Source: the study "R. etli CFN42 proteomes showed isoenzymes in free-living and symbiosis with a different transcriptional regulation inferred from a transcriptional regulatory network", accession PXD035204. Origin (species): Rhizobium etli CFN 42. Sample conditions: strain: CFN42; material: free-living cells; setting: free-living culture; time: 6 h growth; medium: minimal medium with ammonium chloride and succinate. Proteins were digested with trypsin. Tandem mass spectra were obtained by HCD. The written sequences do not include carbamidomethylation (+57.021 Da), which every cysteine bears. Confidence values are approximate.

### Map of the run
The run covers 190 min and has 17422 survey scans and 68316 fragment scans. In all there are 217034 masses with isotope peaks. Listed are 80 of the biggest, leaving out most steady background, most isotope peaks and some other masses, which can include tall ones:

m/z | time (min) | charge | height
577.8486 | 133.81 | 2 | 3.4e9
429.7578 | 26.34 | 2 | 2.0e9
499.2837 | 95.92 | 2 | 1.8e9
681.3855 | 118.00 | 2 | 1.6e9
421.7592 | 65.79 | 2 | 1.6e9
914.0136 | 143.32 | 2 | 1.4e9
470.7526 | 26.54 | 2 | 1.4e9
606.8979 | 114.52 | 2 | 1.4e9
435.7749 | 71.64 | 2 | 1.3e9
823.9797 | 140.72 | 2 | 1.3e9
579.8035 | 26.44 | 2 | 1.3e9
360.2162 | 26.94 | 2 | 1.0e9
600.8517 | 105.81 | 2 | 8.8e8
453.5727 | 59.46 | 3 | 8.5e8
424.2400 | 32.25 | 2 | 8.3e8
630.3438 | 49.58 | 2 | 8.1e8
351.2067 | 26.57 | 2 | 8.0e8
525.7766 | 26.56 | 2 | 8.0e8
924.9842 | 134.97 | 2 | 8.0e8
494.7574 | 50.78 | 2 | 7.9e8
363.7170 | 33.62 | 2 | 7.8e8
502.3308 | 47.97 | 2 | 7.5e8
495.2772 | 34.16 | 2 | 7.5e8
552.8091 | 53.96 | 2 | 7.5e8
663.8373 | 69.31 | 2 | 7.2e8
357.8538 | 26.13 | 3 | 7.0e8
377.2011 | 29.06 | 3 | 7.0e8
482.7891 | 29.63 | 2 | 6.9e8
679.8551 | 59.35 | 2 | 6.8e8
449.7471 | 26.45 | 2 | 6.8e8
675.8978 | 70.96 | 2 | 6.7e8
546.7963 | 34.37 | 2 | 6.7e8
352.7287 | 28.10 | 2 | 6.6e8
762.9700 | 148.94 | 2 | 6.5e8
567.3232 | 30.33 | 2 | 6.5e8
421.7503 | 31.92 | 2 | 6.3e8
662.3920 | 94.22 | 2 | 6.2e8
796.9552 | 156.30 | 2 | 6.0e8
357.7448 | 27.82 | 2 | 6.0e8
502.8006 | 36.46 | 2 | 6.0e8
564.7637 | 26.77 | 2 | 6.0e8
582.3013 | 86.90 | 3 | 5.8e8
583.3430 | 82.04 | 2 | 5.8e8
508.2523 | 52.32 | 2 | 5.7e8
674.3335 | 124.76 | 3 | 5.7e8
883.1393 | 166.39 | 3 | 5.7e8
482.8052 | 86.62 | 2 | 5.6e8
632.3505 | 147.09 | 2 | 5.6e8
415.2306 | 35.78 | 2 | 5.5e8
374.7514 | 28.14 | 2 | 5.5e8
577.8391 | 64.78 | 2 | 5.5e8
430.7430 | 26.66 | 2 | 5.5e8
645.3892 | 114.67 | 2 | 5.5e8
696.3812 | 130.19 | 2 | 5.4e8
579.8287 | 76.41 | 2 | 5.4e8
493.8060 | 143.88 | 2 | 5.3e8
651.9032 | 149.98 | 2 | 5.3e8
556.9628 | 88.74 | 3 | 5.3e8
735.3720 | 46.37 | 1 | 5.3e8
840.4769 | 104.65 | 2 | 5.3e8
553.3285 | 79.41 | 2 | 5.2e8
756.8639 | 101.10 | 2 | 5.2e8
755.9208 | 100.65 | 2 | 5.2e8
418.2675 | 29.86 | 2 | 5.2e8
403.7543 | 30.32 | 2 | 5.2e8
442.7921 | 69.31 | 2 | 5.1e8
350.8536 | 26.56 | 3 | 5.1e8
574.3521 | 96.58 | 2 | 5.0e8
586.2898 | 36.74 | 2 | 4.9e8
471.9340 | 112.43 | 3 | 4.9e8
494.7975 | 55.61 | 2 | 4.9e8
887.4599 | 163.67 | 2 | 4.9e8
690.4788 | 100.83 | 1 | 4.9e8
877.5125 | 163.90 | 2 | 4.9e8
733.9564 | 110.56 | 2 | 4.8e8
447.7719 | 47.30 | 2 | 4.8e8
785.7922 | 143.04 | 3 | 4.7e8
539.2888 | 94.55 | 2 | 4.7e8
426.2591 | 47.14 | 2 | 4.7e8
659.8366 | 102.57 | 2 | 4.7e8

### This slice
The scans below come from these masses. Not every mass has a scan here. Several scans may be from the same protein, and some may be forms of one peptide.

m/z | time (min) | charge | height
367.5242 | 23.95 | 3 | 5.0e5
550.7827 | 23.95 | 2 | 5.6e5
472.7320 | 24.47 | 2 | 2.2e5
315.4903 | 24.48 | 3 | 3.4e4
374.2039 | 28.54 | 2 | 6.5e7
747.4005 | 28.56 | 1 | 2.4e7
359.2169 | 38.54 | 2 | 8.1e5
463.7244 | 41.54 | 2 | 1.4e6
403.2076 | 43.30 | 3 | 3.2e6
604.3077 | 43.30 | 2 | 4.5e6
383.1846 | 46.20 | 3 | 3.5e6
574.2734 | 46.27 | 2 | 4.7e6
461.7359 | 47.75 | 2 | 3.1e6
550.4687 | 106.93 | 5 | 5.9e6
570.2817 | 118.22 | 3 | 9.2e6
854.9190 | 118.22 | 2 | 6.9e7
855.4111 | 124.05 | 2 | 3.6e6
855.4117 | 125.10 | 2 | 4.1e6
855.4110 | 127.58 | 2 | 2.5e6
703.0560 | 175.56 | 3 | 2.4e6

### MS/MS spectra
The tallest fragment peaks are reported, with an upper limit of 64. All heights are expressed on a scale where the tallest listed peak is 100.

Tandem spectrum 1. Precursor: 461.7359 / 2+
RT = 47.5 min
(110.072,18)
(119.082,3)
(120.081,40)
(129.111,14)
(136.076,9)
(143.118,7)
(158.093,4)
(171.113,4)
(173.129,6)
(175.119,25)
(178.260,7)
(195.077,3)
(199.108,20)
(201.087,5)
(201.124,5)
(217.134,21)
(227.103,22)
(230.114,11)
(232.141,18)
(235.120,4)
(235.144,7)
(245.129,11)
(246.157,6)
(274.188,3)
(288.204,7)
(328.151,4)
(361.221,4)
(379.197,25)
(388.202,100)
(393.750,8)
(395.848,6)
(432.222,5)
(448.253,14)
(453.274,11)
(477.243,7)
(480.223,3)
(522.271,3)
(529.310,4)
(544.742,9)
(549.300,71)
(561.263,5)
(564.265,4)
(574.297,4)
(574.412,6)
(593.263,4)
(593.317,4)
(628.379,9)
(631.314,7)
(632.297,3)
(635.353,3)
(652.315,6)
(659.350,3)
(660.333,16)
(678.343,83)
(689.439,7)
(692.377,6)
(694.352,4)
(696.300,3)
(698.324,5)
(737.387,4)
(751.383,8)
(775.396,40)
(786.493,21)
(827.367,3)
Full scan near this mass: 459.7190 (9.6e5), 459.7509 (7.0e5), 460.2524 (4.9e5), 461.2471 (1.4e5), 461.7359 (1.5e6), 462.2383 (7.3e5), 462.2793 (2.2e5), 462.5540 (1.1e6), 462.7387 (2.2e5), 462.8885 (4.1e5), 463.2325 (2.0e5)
Fragment ions: y1 +R (175.119), y2 +V (274.188), y3 +S (361.221), y4 +S (448.253), y5 +T (549.300), y6 +E (678.343), y7 +P (775.396), y7²⁺ (388.202), b2 +FP (245.129), y1-NH3 (158.093), y6-H2O (660.333), y7-H2O²⁺ (379.197), a2 (217.134), int(PE-CO) (199.108), int(PE) (227.103), int(PET) (328.151), imm. F (120.081)
Peptide: FPETSSVR
Probability: 99%
Source protein: 6-carboxy-5,6,7,8-tetrahydropterin synthase (exsC, Q2K3W9)
Probably co-isolated: ISPFNEHEGEAR/3 at m/z 462.55, with b2 (201.124), y2 (246.157), y4 (432.222), y5 (561.263), y6 (698.324), y7 (827.367)

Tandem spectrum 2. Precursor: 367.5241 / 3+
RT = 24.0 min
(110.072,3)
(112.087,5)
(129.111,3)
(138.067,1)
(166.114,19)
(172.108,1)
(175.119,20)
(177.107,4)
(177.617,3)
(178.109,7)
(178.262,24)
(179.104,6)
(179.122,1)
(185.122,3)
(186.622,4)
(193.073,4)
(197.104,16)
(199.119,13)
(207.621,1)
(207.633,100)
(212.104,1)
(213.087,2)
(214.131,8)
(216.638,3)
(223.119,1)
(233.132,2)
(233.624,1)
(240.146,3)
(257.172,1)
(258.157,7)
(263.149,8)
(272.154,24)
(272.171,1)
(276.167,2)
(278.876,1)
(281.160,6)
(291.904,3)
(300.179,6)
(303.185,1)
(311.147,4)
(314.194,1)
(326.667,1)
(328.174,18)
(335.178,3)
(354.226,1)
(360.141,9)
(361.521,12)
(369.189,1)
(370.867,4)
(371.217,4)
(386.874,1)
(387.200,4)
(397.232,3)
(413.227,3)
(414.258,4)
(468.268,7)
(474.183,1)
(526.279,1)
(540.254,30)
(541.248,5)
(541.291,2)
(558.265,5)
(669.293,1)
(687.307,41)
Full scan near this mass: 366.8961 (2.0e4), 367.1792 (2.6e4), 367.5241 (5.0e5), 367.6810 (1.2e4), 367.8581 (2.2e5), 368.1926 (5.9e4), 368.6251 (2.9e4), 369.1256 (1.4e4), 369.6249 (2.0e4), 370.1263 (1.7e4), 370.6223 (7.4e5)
Fragment ions: y1 +R (175.119), y2²⁺ +R (166.114), y3²⁺ +T (216.638), y4²⁺ +E (281.160), y6²⁺ +PD (387.200), b2 +GR (214.131), b3 +N (328.174), b5 +PD (540.254), b6 +E (669.293), y2-NH3 (314.194), y3-H2O (414.258), y3-H2O²⁺ (207.633), y4-H2O²⁺ (272.154), b2-NH3 (197.104), b3-NH3 (311.147), a3 (300.179), precursor-H2O³⁺ (361.521), int(NP) (212.104), int(PD) (213.087), int(TR-H2O) (240.146), int(TR) (258.157), imm. R-NH3 (112.087)
Peptide: GRNPDETRR
Probability: 99%
Source protein: C-terminal processing peptidase protein (ctpA, Q2K2W5)

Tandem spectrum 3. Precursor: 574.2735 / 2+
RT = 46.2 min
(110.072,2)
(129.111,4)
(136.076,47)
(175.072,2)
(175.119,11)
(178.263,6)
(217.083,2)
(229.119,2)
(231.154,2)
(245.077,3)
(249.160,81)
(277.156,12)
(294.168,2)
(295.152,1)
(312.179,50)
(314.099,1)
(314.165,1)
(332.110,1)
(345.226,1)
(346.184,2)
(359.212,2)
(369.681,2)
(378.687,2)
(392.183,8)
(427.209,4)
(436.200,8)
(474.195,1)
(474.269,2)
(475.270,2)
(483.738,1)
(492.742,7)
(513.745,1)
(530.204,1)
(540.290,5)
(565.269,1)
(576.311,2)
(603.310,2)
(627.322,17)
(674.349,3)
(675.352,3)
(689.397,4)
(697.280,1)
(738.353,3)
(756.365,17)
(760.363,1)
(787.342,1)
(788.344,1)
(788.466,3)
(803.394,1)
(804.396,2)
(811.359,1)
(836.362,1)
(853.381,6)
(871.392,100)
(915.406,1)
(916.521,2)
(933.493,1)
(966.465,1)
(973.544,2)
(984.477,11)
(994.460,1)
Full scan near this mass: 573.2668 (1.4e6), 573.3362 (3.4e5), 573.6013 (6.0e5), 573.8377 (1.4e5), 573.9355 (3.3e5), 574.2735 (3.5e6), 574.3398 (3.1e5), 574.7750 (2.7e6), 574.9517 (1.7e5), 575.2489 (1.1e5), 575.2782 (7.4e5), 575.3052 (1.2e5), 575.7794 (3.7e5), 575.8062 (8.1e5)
Fragment ions: y1 +R (175.119), y2 +H (312.179), y3 +D (427.209), y4 +L (540.290), y5 +S (627.322), y5²⁺ (314.165), y6 +E (756.365), y6²⁺ (378.687), y7 +D (871.392), y7²⁺ (436.200), y8 +I (984.477), y8²⁺ (492.742), b2 +YI (277.156), b3 +D (392.183), b7 (836.362), y2-H2O (294.168), y2-NH3 (295.152), y6-H2O (738.353), y6-H2O²⁺ (369.681), y7-H2O (853.381), y8-H2O (966.465), y8-H2O²⁺ (483.738), a2 (249.160), precursor-H2O²⁺ (565.269), int(ES) (217.083), int(ID) (229.119), int(DE) (245.077), int(DES-H2O) (314.099), int(DES) (332.110), imm. H (110.072), imm. Y (136.076)
Peptide: YIDESLDHR
Probability: 99%
Source protein: 6-carboxy-5,6,7,8-tetrahydropterin synthase (exsC, Q2K3W9)
Probably co-isolated: DSDRPSQQEAEEAVR/3 at m/z 572.93, with y3 (345.226), b4 (474.195), y4 (474.269), y5 (603.310), y6 (674.349), y7 (803.394)

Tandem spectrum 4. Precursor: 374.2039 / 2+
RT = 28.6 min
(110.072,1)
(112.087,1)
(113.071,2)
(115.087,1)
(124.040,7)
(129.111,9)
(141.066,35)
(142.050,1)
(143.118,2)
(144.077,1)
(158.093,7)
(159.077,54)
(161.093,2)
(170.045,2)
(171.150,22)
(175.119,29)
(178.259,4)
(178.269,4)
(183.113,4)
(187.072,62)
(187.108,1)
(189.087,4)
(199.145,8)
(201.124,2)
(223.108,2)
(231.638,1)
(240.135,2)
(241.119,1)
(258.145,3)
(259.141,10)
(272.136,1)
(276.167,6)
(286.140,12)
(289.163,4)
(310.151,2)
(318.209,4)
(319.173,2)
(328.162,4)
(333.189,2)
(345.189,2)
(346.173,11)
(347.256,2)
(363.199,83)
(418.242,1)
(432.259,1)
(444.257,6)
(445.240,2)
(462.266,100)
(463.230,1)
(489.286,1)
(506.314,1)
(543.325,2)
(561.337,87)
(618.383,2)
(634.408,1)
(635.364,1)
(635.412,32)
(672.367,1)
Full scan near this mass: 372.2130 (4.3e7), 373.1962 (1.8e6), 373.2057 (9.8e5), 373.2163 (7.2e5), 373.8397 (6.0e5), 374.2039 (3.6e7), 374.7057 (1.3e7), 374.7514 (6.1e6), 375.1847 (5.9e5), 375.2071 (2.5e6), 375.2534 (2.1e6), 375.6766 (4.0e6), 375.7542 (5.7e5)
Fragment ions: y1 +R (175.119), y2 +T (276.167), y3 +S (363.199), y4 +V (462.266), y4²⁺ (231.638), y5 +V (561.337), b2 +GE (187.072), b3 +V (286.140), y1-NH3 (158.093), y2-NH3 (259.141), y3-H2O (345.189), y3-NH3 (346.173), y4-H2O (444.257), y4-NH3 (445.240), y5-H2O (543.325), y6-H2O (672.367), a2 (159.077), a3 (258.145), int(ST-CO) (161.093), int(VV-CO) (171.150), int(VS) (187.108), int(ST) (189.087), int(VV) (199.145), imm. R-NH3 (112.087)
Peptide: GEVVSTR
Probability: 99%
Source protein: C-terminal processing peptidase protein (ctpA, Q2K2W5)

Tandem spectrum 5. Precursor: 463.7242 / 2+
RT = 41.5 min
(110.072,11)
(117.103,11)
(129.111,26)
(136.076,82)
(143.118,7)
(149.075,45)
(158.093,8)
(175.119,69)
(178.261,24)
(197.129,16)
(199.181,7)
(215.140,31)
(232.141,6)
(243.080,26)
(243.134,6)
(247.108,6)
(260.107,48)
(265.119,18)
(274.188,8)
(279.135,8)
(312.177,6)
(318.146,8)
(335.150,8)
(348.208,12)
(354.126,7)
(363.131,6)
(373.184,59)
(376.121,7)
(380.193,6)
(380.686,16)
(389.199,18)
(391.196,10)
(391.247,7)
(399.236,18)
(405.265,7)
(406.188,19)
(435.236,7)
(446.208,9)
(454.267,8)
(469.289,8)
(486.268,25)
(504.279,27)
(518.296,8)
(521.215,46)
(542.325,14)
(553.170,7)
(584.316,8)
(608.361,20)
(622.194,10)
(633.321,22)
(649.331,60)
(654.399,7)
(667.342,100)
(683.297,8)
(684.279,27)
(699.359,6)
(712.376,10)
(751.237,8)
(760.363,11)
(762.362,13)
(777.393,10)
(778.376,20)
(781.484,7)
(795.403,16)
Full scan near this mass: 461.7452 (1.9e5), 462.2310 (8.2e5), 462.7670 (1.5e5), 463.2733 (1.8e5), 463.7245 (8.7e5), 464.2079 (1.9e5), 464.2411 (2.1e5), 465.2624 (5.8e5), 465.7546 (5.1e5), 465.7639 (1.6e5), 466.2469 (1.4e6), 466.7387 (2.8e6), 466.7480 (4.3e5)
Fragment ions: y1 +R (175.119), y3 +TD (391.196), y4 +L (504.279), y5 +Y (667.342), y6 +Q (795.403), b2 +MQ (260.107), y1-NH3 (158.093), y3-H2O (373.184), y4-H2O (486.268), y5-H2O (649.331), y6-H2O (777.393), y6-NH3 (778.376), y6-H2O²⁺ (389.199), b2-NH3 (243.080), int(LT-H2O) (197.129), int(LT) (215.140), imm. Y (136.076)
Peptide: MQYLTDR
Probability: 99%
Source protein: Parvulin-like PPIase (ppiD2, Q2K3R8)

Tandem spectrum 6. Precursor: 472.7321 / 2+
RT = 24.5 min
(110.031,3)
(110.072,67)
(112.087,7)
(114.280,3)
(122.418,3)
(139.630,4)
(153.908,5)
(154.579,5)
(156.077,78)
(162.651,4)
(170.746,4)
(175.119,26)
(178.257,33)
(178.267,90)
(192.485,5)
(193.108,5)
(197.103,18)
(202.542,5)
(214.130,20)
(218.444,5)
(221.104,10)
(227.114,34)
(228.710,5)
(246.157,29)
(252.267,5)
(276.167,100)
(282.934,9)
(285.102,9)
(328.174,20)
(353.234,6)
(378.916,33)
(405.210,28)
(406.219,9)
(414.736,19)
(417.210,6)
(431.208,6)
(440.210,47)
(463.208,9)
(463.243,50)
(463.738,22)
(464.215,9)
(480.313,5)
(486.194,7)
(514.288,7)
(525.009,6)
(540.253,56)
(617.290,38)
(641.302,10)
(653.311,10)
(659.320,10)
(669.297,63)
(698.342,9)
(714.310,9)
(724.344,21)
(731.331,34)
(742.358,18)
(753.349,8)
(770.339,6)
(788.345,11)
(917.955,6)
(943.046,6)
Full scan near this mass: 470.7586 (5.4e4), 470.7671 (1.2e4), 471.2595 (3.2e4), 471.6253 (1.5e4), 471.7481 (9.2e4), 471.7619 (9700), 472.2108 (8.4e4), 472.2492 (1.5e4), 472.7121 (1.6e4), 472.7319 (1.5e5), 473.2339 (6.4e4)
Compared with scan 2, the neutral mass is about 156.10 Da lighter. The peaks in common include scan 2's b2, b3, b5, b6 and y1.
Fragment ions: y1 +R (175.119), y2 +T (276.167), y3 +E (405.210), y5 +PD (617.290), y6 +N (731.331), b2 +GR (214.130), b3 +N (328.174), b5 +PD (540.253), b6 +E (669.297), b7 +T (770.339), y6-NH3 (714.310), b2-NH3 (197.103), a6 (641.302), precursor-NH3²⁺ (464.215), imm. R-NH3 (112.087)
Peptide: GRNPDETR
Probability: 99%
Source protein: C-terminal processing peptidase protein (ctpA, Q2K2W5)

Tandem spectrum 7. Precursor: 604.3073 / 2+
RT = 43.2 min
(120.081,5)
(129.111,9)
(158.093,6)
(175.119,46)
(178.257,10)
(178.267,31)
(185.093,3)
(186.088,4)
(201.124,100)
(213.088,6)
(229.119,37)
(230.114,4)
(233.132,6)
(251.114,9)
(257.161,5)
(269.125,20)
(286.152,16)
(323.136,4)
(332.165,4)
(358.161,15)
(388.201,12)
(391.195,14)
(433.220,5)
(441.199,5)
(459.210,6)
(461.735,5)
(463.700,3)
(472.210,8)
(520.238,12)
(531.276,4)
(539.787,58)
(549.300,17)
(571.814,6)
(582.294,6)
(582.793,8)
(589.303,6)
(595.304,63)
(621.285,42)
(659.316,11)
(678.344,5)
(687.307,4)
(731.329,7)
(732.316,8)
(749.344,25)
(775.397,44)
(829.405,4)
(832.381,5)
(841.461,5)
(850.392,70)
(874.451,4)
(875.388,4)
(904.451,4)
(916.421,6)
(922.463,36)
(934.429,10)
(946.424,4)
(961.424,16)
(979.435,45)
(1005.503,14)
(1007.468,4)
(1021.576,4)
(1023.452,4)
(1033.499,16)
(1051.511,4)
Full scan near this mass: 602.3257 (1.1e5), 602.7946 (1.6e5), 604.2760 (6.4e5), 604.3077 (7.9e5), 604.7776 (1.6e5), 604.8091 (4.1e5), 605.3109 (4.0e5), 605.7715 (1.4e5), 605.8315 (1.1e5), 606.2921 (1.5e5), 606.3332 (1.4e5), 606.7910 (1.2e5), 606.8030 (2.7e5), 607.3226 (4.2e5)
Against scan 1, this peptide measures about 285.14 Da heavier. Recurring here: that scan's y1, y5, y6, y7 and y7²⁺.
Fragment ions: y1 +R (175.119), y5 (549.300), y6 +E (678.344), y7 +P (775.397), y7²⁺ (388.201), y8 +F (922.463), y8²⁺ (461.735), y9²⁺ +R (539.787), b2 +ER (286.152), b3 +F (433.220), b5 +PE (659.316), b8 +TSS (934.429), b9 +V (1033.499), y1-NH3 (158.093), y2-NH3 (257.161), y8-H2O (904.451), y9-NH3²⁺ (531.276), b2-NH3 (269.125), b8-H2O (916.421), a9 (1005.503), precursor-H2O²⁺ (595.304), imm. F (120.081)
Peptide: ERFPETSSVR
Probability: 99%
Source protein: 6-carboxy-5,6,7,8-tetrahydropterin synthase (exsC, Q2K3W9)
Probably co-isolated: DLETQTETDR/2 at m/z 604.28, with b2 (229.119), b3 (358.161), y3 (391.195), b4 (459.210), y4 (520.238), y5 (621.285), y6 (749.344), y7 (850.392), y8 (979.435)

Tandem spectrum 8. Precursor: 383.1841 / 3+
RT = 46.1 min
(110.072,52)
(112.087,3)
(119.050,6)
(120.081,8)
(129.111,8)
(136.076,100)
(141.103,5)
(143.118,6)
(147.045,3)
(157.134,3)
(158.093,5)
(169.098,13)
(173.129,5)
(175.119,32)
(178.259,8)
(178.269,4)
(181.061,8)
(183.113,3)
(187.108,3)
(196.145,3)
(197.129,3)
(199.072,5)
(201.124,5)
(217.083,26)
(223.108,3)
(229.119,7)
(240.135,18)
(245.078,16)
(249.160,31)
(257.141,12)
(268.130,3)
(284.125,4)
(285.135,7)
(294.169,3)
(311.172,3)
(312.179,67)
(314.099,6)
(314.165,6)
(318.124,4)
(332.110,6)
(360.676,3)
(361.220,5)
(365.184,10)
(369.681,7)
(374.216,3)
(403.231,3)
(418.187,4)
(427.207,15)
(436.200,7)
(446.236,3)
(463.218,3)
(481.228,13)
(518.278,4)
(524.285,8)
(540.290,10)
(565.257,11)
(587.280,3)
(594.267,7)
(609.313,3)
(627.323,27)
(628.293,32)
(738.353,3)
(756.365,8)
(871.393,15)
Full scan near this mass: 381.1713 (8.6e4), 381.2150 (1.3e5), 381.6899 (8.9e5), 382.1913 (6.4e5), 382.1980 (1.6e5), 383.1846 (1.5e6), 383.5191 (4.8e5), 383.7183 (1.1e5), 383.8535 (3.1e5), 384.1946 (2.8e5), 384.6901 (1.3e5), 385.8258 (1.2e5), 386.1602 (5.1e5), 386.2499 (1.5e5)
Same neutral mass as scan 3, in a different charge state and at about the same time. Shared peaks include scan 3's y2, y3, y4, y5, y5²⁺, y6, y7 and y7²⁺.
Fragment ions: y1 +R (175.119), y2 +H (312.179), y3 +D (427.207), y4 +L (540.290), y5 +S (627.323), y5²⁺ (314.165), y6 +E (756.365), y7 +D (871.393), y7²⁺ (436.200), y1-NH3 (158.093), y2-H2O (294.169), y5-H2O (609.313), y6-H2O (738.353), y6-H2O²⁺ (369.681), a2 (249.160), int(SL-CO) (173.129), int(SL-H2O) (183.113), int(ES-H2O) (199.072), int(SL) (201.124), int(ES) (217.083), int(ID) (229.119), int(DE) (245.078), int(DES-H2O) (314.099), int(DES) (332.110), imm. H (110.072), imm. R-NH3 (112.087), imm. Y (136.076)
Peptide: YIDESLDHR
Probability: 99%
Source protein: 6-carboxy-5,6,7,8-tetrahydropterin synthase (exsC, Q2K3W9)

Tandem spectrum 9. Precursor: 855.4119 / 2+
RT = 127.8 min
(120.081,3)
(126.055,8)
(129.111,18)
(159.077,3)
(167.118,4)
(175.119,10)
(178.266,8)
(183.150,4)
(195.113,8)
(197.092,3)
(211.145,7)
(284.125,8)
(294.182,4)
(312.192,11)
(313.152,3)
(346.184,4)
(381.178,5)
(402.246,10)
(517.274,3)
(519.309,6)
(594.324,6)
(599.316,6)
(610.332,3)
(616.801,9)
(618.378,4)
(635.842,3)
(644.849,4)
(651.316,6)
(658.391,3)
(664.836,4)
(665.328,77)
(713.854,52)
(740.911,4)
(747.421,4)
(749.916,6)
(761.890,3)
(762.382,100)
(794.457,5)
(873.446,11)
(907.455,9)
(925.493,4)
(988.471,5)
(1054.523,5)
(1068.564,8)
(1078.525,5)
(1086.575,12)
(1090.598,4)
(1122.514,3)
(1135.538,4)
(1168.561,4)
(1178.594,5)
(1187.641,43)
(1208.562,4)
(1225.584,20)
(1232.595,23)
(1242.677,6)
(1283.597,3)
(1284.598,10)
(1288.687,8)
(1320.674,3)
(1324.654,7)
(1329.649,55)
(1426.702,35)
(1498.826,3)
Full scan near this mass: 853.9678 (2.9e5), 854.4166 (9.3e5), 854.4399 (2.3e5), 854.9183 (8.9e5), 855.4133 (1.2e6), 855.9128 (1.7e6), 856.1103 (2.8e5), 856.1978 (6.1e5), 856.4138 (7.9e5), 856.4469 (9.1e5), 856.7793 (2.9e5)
Fragment ions: y1 +R (175.119), y3 +QV (402.246), y4 +D (517.274), y7 +QVQ[Deamidated] (873.446), y8 +D (988.471), y9 +F (1135.538), y10 +P (1232.595), y10²⁺ (616.801), y11 +P (1329.649), y11²⁺ (665.328), y12 +P (1426.702), y12²⁺ (713.854), y13²⁺ +P (762.382), b3 +DAP (284.125), b4 +P (381.178), a2 (159.077), int(PP-CO) (167.118), int(PP) (195.113), int(PPPPFD) (651.316), imm. F (120.081)
Peptide: DAPPPPFDQVQ[Deamidated]DQVR
Probability: 50%
Other possibilities: DAPPPPFDQ[Deamidated]VQDQVR (45%)
Too few site-determining ions to place the modification firmly.
Source protein: Parvulin-like PPIase (ppiD2, Q2K3R8)

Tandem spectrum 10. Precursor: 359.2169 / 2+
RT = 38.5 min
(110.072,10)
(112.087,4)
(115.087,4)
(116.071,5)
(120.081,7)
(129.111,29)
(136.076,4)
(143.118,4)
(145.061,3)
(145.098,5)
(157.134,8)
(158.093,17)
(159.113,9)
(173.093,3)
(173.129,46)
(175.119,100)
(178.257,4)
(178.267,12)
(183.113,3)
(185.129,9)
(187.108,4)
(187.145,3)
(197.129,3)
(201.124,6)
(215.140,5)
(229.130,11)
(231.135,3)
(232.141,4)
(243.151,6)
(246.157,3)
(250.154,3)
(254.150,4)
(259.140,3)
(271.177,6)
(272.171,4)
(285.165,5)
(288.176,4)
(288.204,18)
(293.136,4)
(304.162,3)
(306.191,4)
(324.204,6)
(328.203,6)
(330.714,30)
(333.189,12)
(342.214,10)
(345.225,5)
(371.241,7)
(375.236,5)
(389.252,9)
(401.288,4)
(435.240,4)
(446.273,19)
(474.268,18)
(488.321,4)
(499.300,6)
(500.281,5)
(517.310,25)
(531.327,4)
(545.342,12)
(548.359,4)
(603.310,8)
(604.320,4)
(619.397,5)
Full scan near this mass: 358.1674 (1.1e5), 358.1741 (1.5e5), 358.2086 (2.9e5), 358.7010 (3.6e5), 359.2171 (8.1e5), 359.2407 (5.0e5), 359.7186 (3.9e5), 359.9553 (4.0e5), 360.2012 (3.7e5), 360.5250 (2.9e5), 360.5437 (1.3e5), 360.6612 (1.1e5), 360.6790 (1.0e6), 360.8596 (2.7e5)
Fragment ions: y1 +R (175.119), y2 +L (288.204), y3 +S (375.236), y4 +A (446.273), y5 +A (517.310), b2 +IS (201.124), y1-NH3 (158.093), y2-NH3 (271.177), y5-H2O (499.300), y5-NH3 (500.281), y5-H2O²⁺ (250.154), b2-H2O (183.113), b3-H2O (254.150), a2 (173.129), imm. R-NH3 (112.087)
Peptide: ISAASLR
Probability: 80%

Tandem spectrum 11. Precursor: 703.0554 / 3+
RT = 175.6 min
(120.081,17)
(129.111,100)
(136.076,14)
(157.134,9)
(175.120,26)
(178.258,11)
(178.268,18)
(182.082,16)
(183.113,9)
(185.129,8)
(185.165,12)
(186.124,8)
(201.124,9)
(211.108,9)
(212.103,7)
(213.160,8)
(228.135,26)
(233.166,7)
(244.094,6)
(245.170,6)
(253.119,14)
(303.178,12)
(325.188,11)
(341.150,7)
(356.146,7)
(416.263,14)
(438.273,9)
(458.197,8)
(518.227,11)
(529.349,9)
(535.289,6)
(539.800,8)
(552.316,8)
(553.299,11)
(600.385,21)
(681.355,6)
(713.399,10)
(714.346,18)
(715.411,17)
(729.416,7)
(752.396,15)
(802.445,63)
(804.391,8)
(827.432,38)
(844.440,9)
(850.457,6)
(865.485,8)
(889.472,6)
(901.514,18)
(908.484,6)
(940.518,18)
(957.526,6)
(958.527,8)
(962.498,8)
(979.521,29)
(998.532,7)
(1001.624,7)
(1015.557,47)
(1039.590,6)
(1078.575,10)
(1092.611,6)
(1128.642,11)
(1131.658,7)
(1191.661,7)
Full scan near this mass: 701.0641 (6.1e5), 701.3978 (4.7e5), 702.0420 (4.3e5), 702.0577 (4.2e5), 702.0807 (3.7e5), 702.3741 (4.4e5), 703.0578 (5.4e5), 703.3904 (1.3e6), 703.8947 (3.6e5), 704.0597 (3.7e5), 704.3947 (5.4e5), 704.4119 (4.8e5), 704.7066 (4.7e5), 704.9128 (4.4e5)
Fragment ions: y1 +R (175.120), y2 +Q (303.178), y3 +L (416.263), y4 +L (529.349), y5 +A (600.385), y6 +D (715.411), y7 +S (802.445), y8 +V (901.514), y9 +N (1015.557), y10 +I (1128.642), y18²⁺ (940.518), b2 +LN (228.135), b3 +P (325.188), b6 +GGL (552.316), b9 +LDQ (908.484), b10 +A (979.521), b11 +I (1092.611), y9-NH3 (998.532), b2-NH3 (211.108), b6-NH3 (535.289), b10-NH3 (962.498), int(AI-CO) (157.134), int(AI) (185.129), int(NP) (212.103), int(DQ) (244.094), int(PGGLL) (438.273), int(PGGLLD) (553.299)
Peptide: LNPGGLLDQAINVSDALLQR
Probability: 99%
Source protein: C-terminal processing peptidase protein (ctpA, Q2K2W5)

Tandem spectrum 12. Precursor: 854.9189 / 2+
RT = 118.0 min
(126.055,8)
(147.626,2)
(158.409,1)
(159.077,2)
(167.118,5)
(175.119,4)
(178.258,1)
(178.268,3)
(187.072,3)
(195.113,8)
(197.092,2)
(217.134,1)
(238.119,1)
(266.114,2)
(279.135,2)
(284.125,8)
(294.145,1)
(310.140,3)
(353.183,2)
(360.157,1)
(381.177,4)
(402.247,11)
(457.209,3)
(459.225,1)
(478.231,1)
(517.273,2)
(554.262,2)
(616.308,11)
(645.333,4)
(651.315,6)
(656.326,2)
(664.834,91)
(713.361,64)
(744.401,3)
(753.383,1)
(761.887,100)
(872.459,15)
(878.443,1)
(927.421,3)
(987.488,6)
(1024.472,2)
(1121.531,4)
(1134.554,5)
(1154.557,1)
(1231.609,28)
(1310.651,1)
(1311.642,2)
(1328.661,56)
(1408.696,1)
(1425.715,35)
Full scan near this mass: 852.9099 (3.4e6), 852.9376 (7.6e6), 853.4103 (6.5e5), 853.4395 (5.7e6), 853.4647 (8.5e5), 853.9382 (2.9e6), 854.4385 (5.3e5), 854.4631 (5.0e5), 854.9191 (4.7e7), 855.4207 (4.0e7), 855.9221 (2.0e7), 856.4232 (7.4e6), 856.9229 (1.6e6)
Fragment ions: y1 +R (175.119), y3 +QV (402.247), y4 +D (517.273), y5 +Q (645.333), y6 +V (744.401), y7 +Q (872.459), y8 +D (987.488), y9 +F (1134.554), y10 +P (1231.609), y10²⁺ (616.308), y11 +P (1328.661), y11²⁺ (664.834), y12 +P (1425.715), y12²⁺ (713.361), y13²⁺ +P (761.887), b2 +DA (187.072), b3 +P (284.125), b4 +P (381.177), b5 +P (478.231), y11-H2O (1310.651), y11-NH3 (1311.642), y11-NH3²⁺ (656.326), y12-NH3 (1408.696), b3-H2O (266.114), a2 (159.077), a4 (353.183), int(PP-CO) (167.118), int(PP) (195.113), int(PFD) (360.157), int(PPFD) (457.209), int(PPPFD) (554.262), int(PPPPFD) (651.315)
Peptide: DAPPPPFDQVQDQVR
Probability: 99%
Source protein: Parvulin-like PPIase (ppiD2, Q2K3R8)

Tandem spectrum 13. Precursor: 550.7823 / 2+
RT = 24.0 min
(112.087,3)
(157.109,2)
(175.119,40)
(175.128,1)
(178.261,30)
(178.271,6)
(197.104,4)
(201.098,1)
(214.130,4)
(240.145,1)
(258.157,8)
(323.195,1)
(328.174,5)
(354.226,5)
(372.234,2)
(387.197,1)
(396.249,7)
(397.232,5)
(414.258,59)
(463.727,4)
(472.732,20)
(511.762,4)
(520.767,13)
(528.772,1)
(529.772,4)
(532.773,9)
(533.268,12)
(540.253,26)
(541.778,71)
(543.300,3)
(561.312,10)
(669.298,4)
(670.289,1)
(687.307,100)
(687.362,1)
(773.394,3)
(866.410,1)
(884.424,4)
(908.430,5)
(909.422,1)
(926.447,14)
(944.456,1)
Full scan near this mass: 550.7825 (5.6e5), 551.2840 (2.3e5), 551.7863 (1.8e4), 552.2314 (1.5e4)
The same neutral mass as scan 2, in a different charge state and at about the same time. Recurring here: scan 2's b2, b3, b5, b6, y1 and y6²⁺.
Fragment ions: y1 +R (175.119), y4 +ETR (561.312), y6 +PD (773.394), y6²⁺ (387.197), b2 +GR (214.130), b3 +N (328.174), b5 +PD (540.253), b6 +E (669.298), b8 +TR (926.447), b8²⁺ (463.727), y1-H2O (157.109), y3-H2O (414.258), y4-H2O (543.300), b2-NH3 (197.104), b8-H2O (908.430), b8-NH3 (909.422), precursor-H2O²⁺ (541.778), int(TR-H2O) (240.145), int(TR) (258.157), imm. R-NH3 (112.087)
Peptide: GRNPDETRR
Probability: 90%
Source protein: C-terminal processing peptidase protein (ctpA, Q2K2W5)

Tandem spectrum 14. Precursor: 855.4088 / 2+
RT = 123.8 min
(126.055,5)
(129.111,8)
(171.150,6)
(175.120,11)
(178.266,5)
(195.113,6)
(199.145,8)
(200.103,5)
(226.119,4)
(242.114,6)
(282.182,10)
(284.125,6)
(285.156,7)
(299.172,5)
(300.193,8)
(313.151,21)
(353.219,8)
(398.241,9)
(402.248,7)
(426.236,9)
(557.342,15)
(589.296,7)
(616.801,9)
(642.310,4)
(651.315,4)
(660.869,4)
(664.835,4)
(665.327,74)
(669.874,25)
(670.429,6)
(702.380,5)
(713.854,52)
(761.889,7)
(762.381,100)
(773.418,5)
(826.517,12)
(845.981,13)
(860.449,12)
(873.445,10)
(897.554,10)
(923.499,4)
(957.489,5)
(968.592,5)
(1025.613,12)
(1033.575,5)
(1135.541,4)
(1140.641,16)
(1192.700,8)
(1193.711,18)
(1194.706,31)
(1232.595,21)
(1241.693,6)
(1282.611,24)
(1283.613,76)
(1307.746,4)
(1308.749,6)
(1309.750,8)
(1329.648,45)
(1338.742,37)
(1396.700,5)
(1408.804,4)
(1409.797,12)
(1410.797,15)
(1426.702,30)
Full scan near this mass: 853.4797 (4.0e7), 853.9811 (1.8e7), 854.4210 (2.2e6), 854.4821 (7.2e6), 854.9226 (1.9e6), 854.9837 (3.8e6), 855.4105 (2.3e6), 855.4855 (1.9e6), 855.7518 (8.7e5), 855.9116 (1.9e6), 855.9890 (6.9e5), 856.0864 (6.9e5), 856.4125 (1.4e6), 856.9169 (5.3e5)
Compared with scan 12, the neutral mass is about 0.98 Da heavier. Shared peaks include that scan's b3, y1 and y3. Moved by the same mass, divided by the ion's charge: scan 12's y7 to 873.445, y9 to 1135.541, y10 to 1232.595, y10²⁺ to 616.801, y11 to 1329.648.
Fragment ions: y1 +R (175.120), y3 +QV (402.248), y7 (873.445), y9 +FD (1135.541), y10 +P (1232.595), y10²⁺ (616.801), y11 +P (1329.648), y11²⁺ (665.327), y12 +P (1426.702), y12²⁺ (713.854), y13²⁺ +P (762.381), b3 +DAP (284.125), int(PPPPFD) (651.315)
Peptide: DAPPPPFDQ[Deamidated]VQDQVR
Probability: 50%
Other possibilities: DAPPPPFDQVQ[Deamidated]DQVR (45%)
Too few site-determining ions to place the modification firmly.
Source protein: Parvulin-like PPIase (ppiD2, Q2K3R8)

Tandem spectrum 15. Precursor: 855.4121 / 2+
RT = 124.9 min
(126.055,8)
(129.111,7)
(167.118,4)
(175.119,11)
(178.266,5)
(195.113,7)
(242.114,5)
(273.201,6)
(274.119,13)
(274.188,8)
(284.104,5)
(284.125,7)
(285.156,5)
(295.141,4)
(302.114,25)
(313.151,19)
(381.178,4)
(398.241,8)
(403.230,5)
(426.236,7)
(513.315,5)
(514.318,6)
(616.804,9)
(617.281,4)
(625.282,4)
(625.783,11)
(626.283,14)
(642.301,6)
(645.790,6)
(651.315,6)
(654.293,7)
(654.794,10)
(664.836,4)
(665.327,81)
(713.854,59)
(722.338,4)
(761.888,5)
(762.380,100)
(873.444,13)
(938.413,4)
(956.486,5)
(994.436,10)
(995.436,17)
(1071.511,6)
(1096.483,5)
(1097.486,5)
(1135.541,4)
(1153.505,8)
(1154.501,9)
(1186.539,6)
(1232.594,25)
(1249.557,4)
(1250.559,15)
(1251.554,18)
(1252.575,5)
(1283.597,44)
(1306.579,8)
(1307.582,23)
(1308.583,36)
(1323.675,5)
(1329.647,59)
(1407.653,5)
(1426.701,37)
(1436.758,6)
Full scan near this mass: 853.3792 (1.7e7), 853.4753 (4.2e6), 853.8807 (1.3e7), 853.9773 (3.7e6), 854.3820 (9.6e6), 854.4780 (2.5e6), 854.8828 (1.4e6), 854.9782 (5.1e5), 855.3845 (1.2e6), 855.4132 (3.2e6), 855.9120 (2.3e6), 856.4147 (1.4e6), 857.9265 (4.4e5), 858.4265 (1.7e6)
Against scan 12, the neutral mass is about 0.99 Da heavier. The peaks in common include scan 12's b3, b4 and y1. Shifted by that mass, divided by the ion's charge: that scan's y3 to 403.230, y7 to 873.444, y9 to 1135.541, y10 to 1232.594, y10²⁺ to 616.804.
Fragment ions: y1 +R (175.119), y2 +V (274.188), y3 +Q[Deamidated] (403.230), y7 (873.444), y9 +FD (1135.541), y10 +P (1232.594), y10²⁺ (616.804), y11 +P (1329.647), y11²⁺ (665.327), y12 +P (1426.701), y12²⁺ (713.854), y13²⁺ +P (762.380), b3 +DAP (284.125), b4 +P (381.178), int(PP-CO) (167.118), int(PP) (195.113), int(PPPPFD) (651.315)
Peptide: DAPPPPFDQVQDQ[Deamidated]VR
Probability: 90%
Other possibilities: DAPPPPFDQ[Deamidated]VQDQVR (5%)
Too few site-determining ions to place the modification firmly.
Source protein: Parvulin-like PPIase (ppiD2, Q2K3R8)

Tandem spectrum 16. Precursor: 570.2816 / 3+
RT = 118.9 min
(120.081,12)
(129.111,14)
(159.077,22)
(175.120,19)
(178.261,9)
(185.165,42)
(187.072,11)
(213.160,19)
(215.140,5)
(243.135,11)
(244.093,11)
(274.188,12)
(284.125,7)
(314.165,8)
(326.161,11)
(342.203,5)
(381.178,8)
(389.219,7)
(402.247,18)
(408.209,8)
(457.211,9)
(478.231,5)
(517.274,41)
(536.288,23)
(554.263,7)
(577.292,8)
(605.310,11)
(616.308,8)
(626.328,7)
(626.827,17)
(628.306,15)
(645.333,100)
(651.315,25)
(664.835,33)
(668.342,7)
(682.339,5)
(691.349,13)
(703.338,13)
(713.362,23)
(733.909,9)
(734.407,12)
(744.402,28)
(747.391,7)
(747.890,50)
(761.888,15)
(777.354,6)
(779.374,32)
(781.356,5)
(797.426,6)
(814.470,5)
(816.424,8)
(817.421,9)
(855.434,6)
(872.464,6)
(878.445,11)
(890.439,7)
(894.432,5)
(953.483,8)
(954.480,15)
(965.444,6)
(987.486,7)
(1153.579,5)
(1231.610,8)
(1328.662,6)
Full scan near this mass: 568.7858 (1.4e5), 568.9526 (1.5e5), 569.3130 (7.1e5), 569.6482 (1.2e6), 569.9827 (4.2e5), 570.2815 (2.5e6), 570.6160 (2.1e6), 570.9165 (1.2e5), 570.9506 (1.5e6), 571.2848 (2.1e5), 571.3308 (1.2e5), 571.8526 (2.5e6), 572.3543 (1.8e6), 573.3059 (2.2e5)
Same neutral mass as scan 12, at another charge. Shared peaks include that scan's y7, y8, y10, y10²⁺, y11, y11²⁺, y12²⁺ and y13²⁺.
Fragment ions: y1 +R (175.120), y2 +V (274.188), y3 +Q (402.247), y4 +D (517.274), y5 +Q (645.333), y6 +V (744.402), y7 +Q (872.464), y8 +D (987.486), y10 +PF (1231.610), y10²⁺ (616.308), y11 +P (1328.662), y11²⁺ (664.835), y12²⁺ +P (713.362), y13²⁺ +P (761.888), b2 +DA (187.072), b3 +P (284.125), b4 +P (381.178), b5 +P (478.231), b9 (965.444), y5-NH3 (628.306), y5-H2O²⁺ (314.165), y7-NH3 (855.434), a2 (159.077), int(DQ) (244.093), int(PPPP) (389.219), int(PPFD) (457.211), int(PPPPF) (536.288), int(PPPFD) (554.263), int(PPPPFD) (651.315), imm. F (120.081)
Peptide: DAPPPPFDQVQDQVR
Probability: 99%
Source protein: Parvulin-like PPIase (ppiD2, Q2K3R8)

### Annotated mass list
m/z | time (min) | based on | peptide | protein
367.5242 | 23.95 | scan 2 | GRNPDETRR | ctpA
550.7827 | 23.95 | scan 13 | GRNPDETRR | ctpA
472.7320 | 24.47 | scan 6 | GRNPDETR | ctpA
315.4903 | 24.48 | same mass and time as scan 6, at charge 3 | GRNPDETR | ctpA
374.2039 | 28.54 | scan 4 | GEVVSTR | ctpA
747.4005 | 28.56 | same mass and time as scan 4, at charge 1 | GEVVSTR | ctpA
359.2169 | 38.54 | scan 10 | ISAASLR (uncertain) | -
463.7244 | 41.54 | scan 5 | MQYLTDR | ppiD2
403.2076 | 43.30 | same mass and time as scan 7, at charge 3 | ERFPETSSVR | exsC
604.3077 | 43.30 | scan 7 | ERFPETSSVR | exsC
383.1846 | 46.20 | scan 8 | YIDESLDHR | exsC
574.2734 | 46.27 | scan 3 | YIDESLDHR | exsC
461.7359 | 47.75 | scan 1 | FPETSSVR | exsC
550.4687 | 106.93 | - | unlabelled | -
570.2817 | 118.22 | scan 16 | DAPPPPFDQVQDQVR | ppiD2
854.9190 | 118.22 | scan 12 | DAPPPPFDQVQDQVR | ppiD2
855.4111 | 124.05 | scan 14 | DAPPPPFDQ[Deamidated]VQDQVR (site uncertain) | ppiD2
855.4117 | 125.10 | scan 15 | DAPPPPFDQVQDQ[Deamidated]VR (site uncertain) | ppiD2
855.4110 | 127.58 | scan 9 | DAPPPPFDQVQ[Deamidated]DQVR (site uncertain) | ppiD2
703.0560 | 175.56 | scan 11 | LNPGGLLDQAINVSDALLQR | ctpA

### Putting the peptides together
- Scans 1, 3, 7 and 8: 3 peptides of 6-carboxy-5,6,7,8-tetrahydropterin synthase (exsC, Q2K3W9). These scans cover residues 63-71 and 97-106 of its 119 residues.
- Scans 2, 4, 6, 11 and 13: 4 peptides of C-terminal processing peptidase protein (ctpA, Q2K2W5). These scans cover residues 220-255 of its 422 residues.
- Scans 5, 9, 12, 14, 15 and 16: 2 peptides of Parvulin-like PPIase (ppiD2, Q2K3R8). These scans cover residues 94-100 and 227-241 of its 293 residues.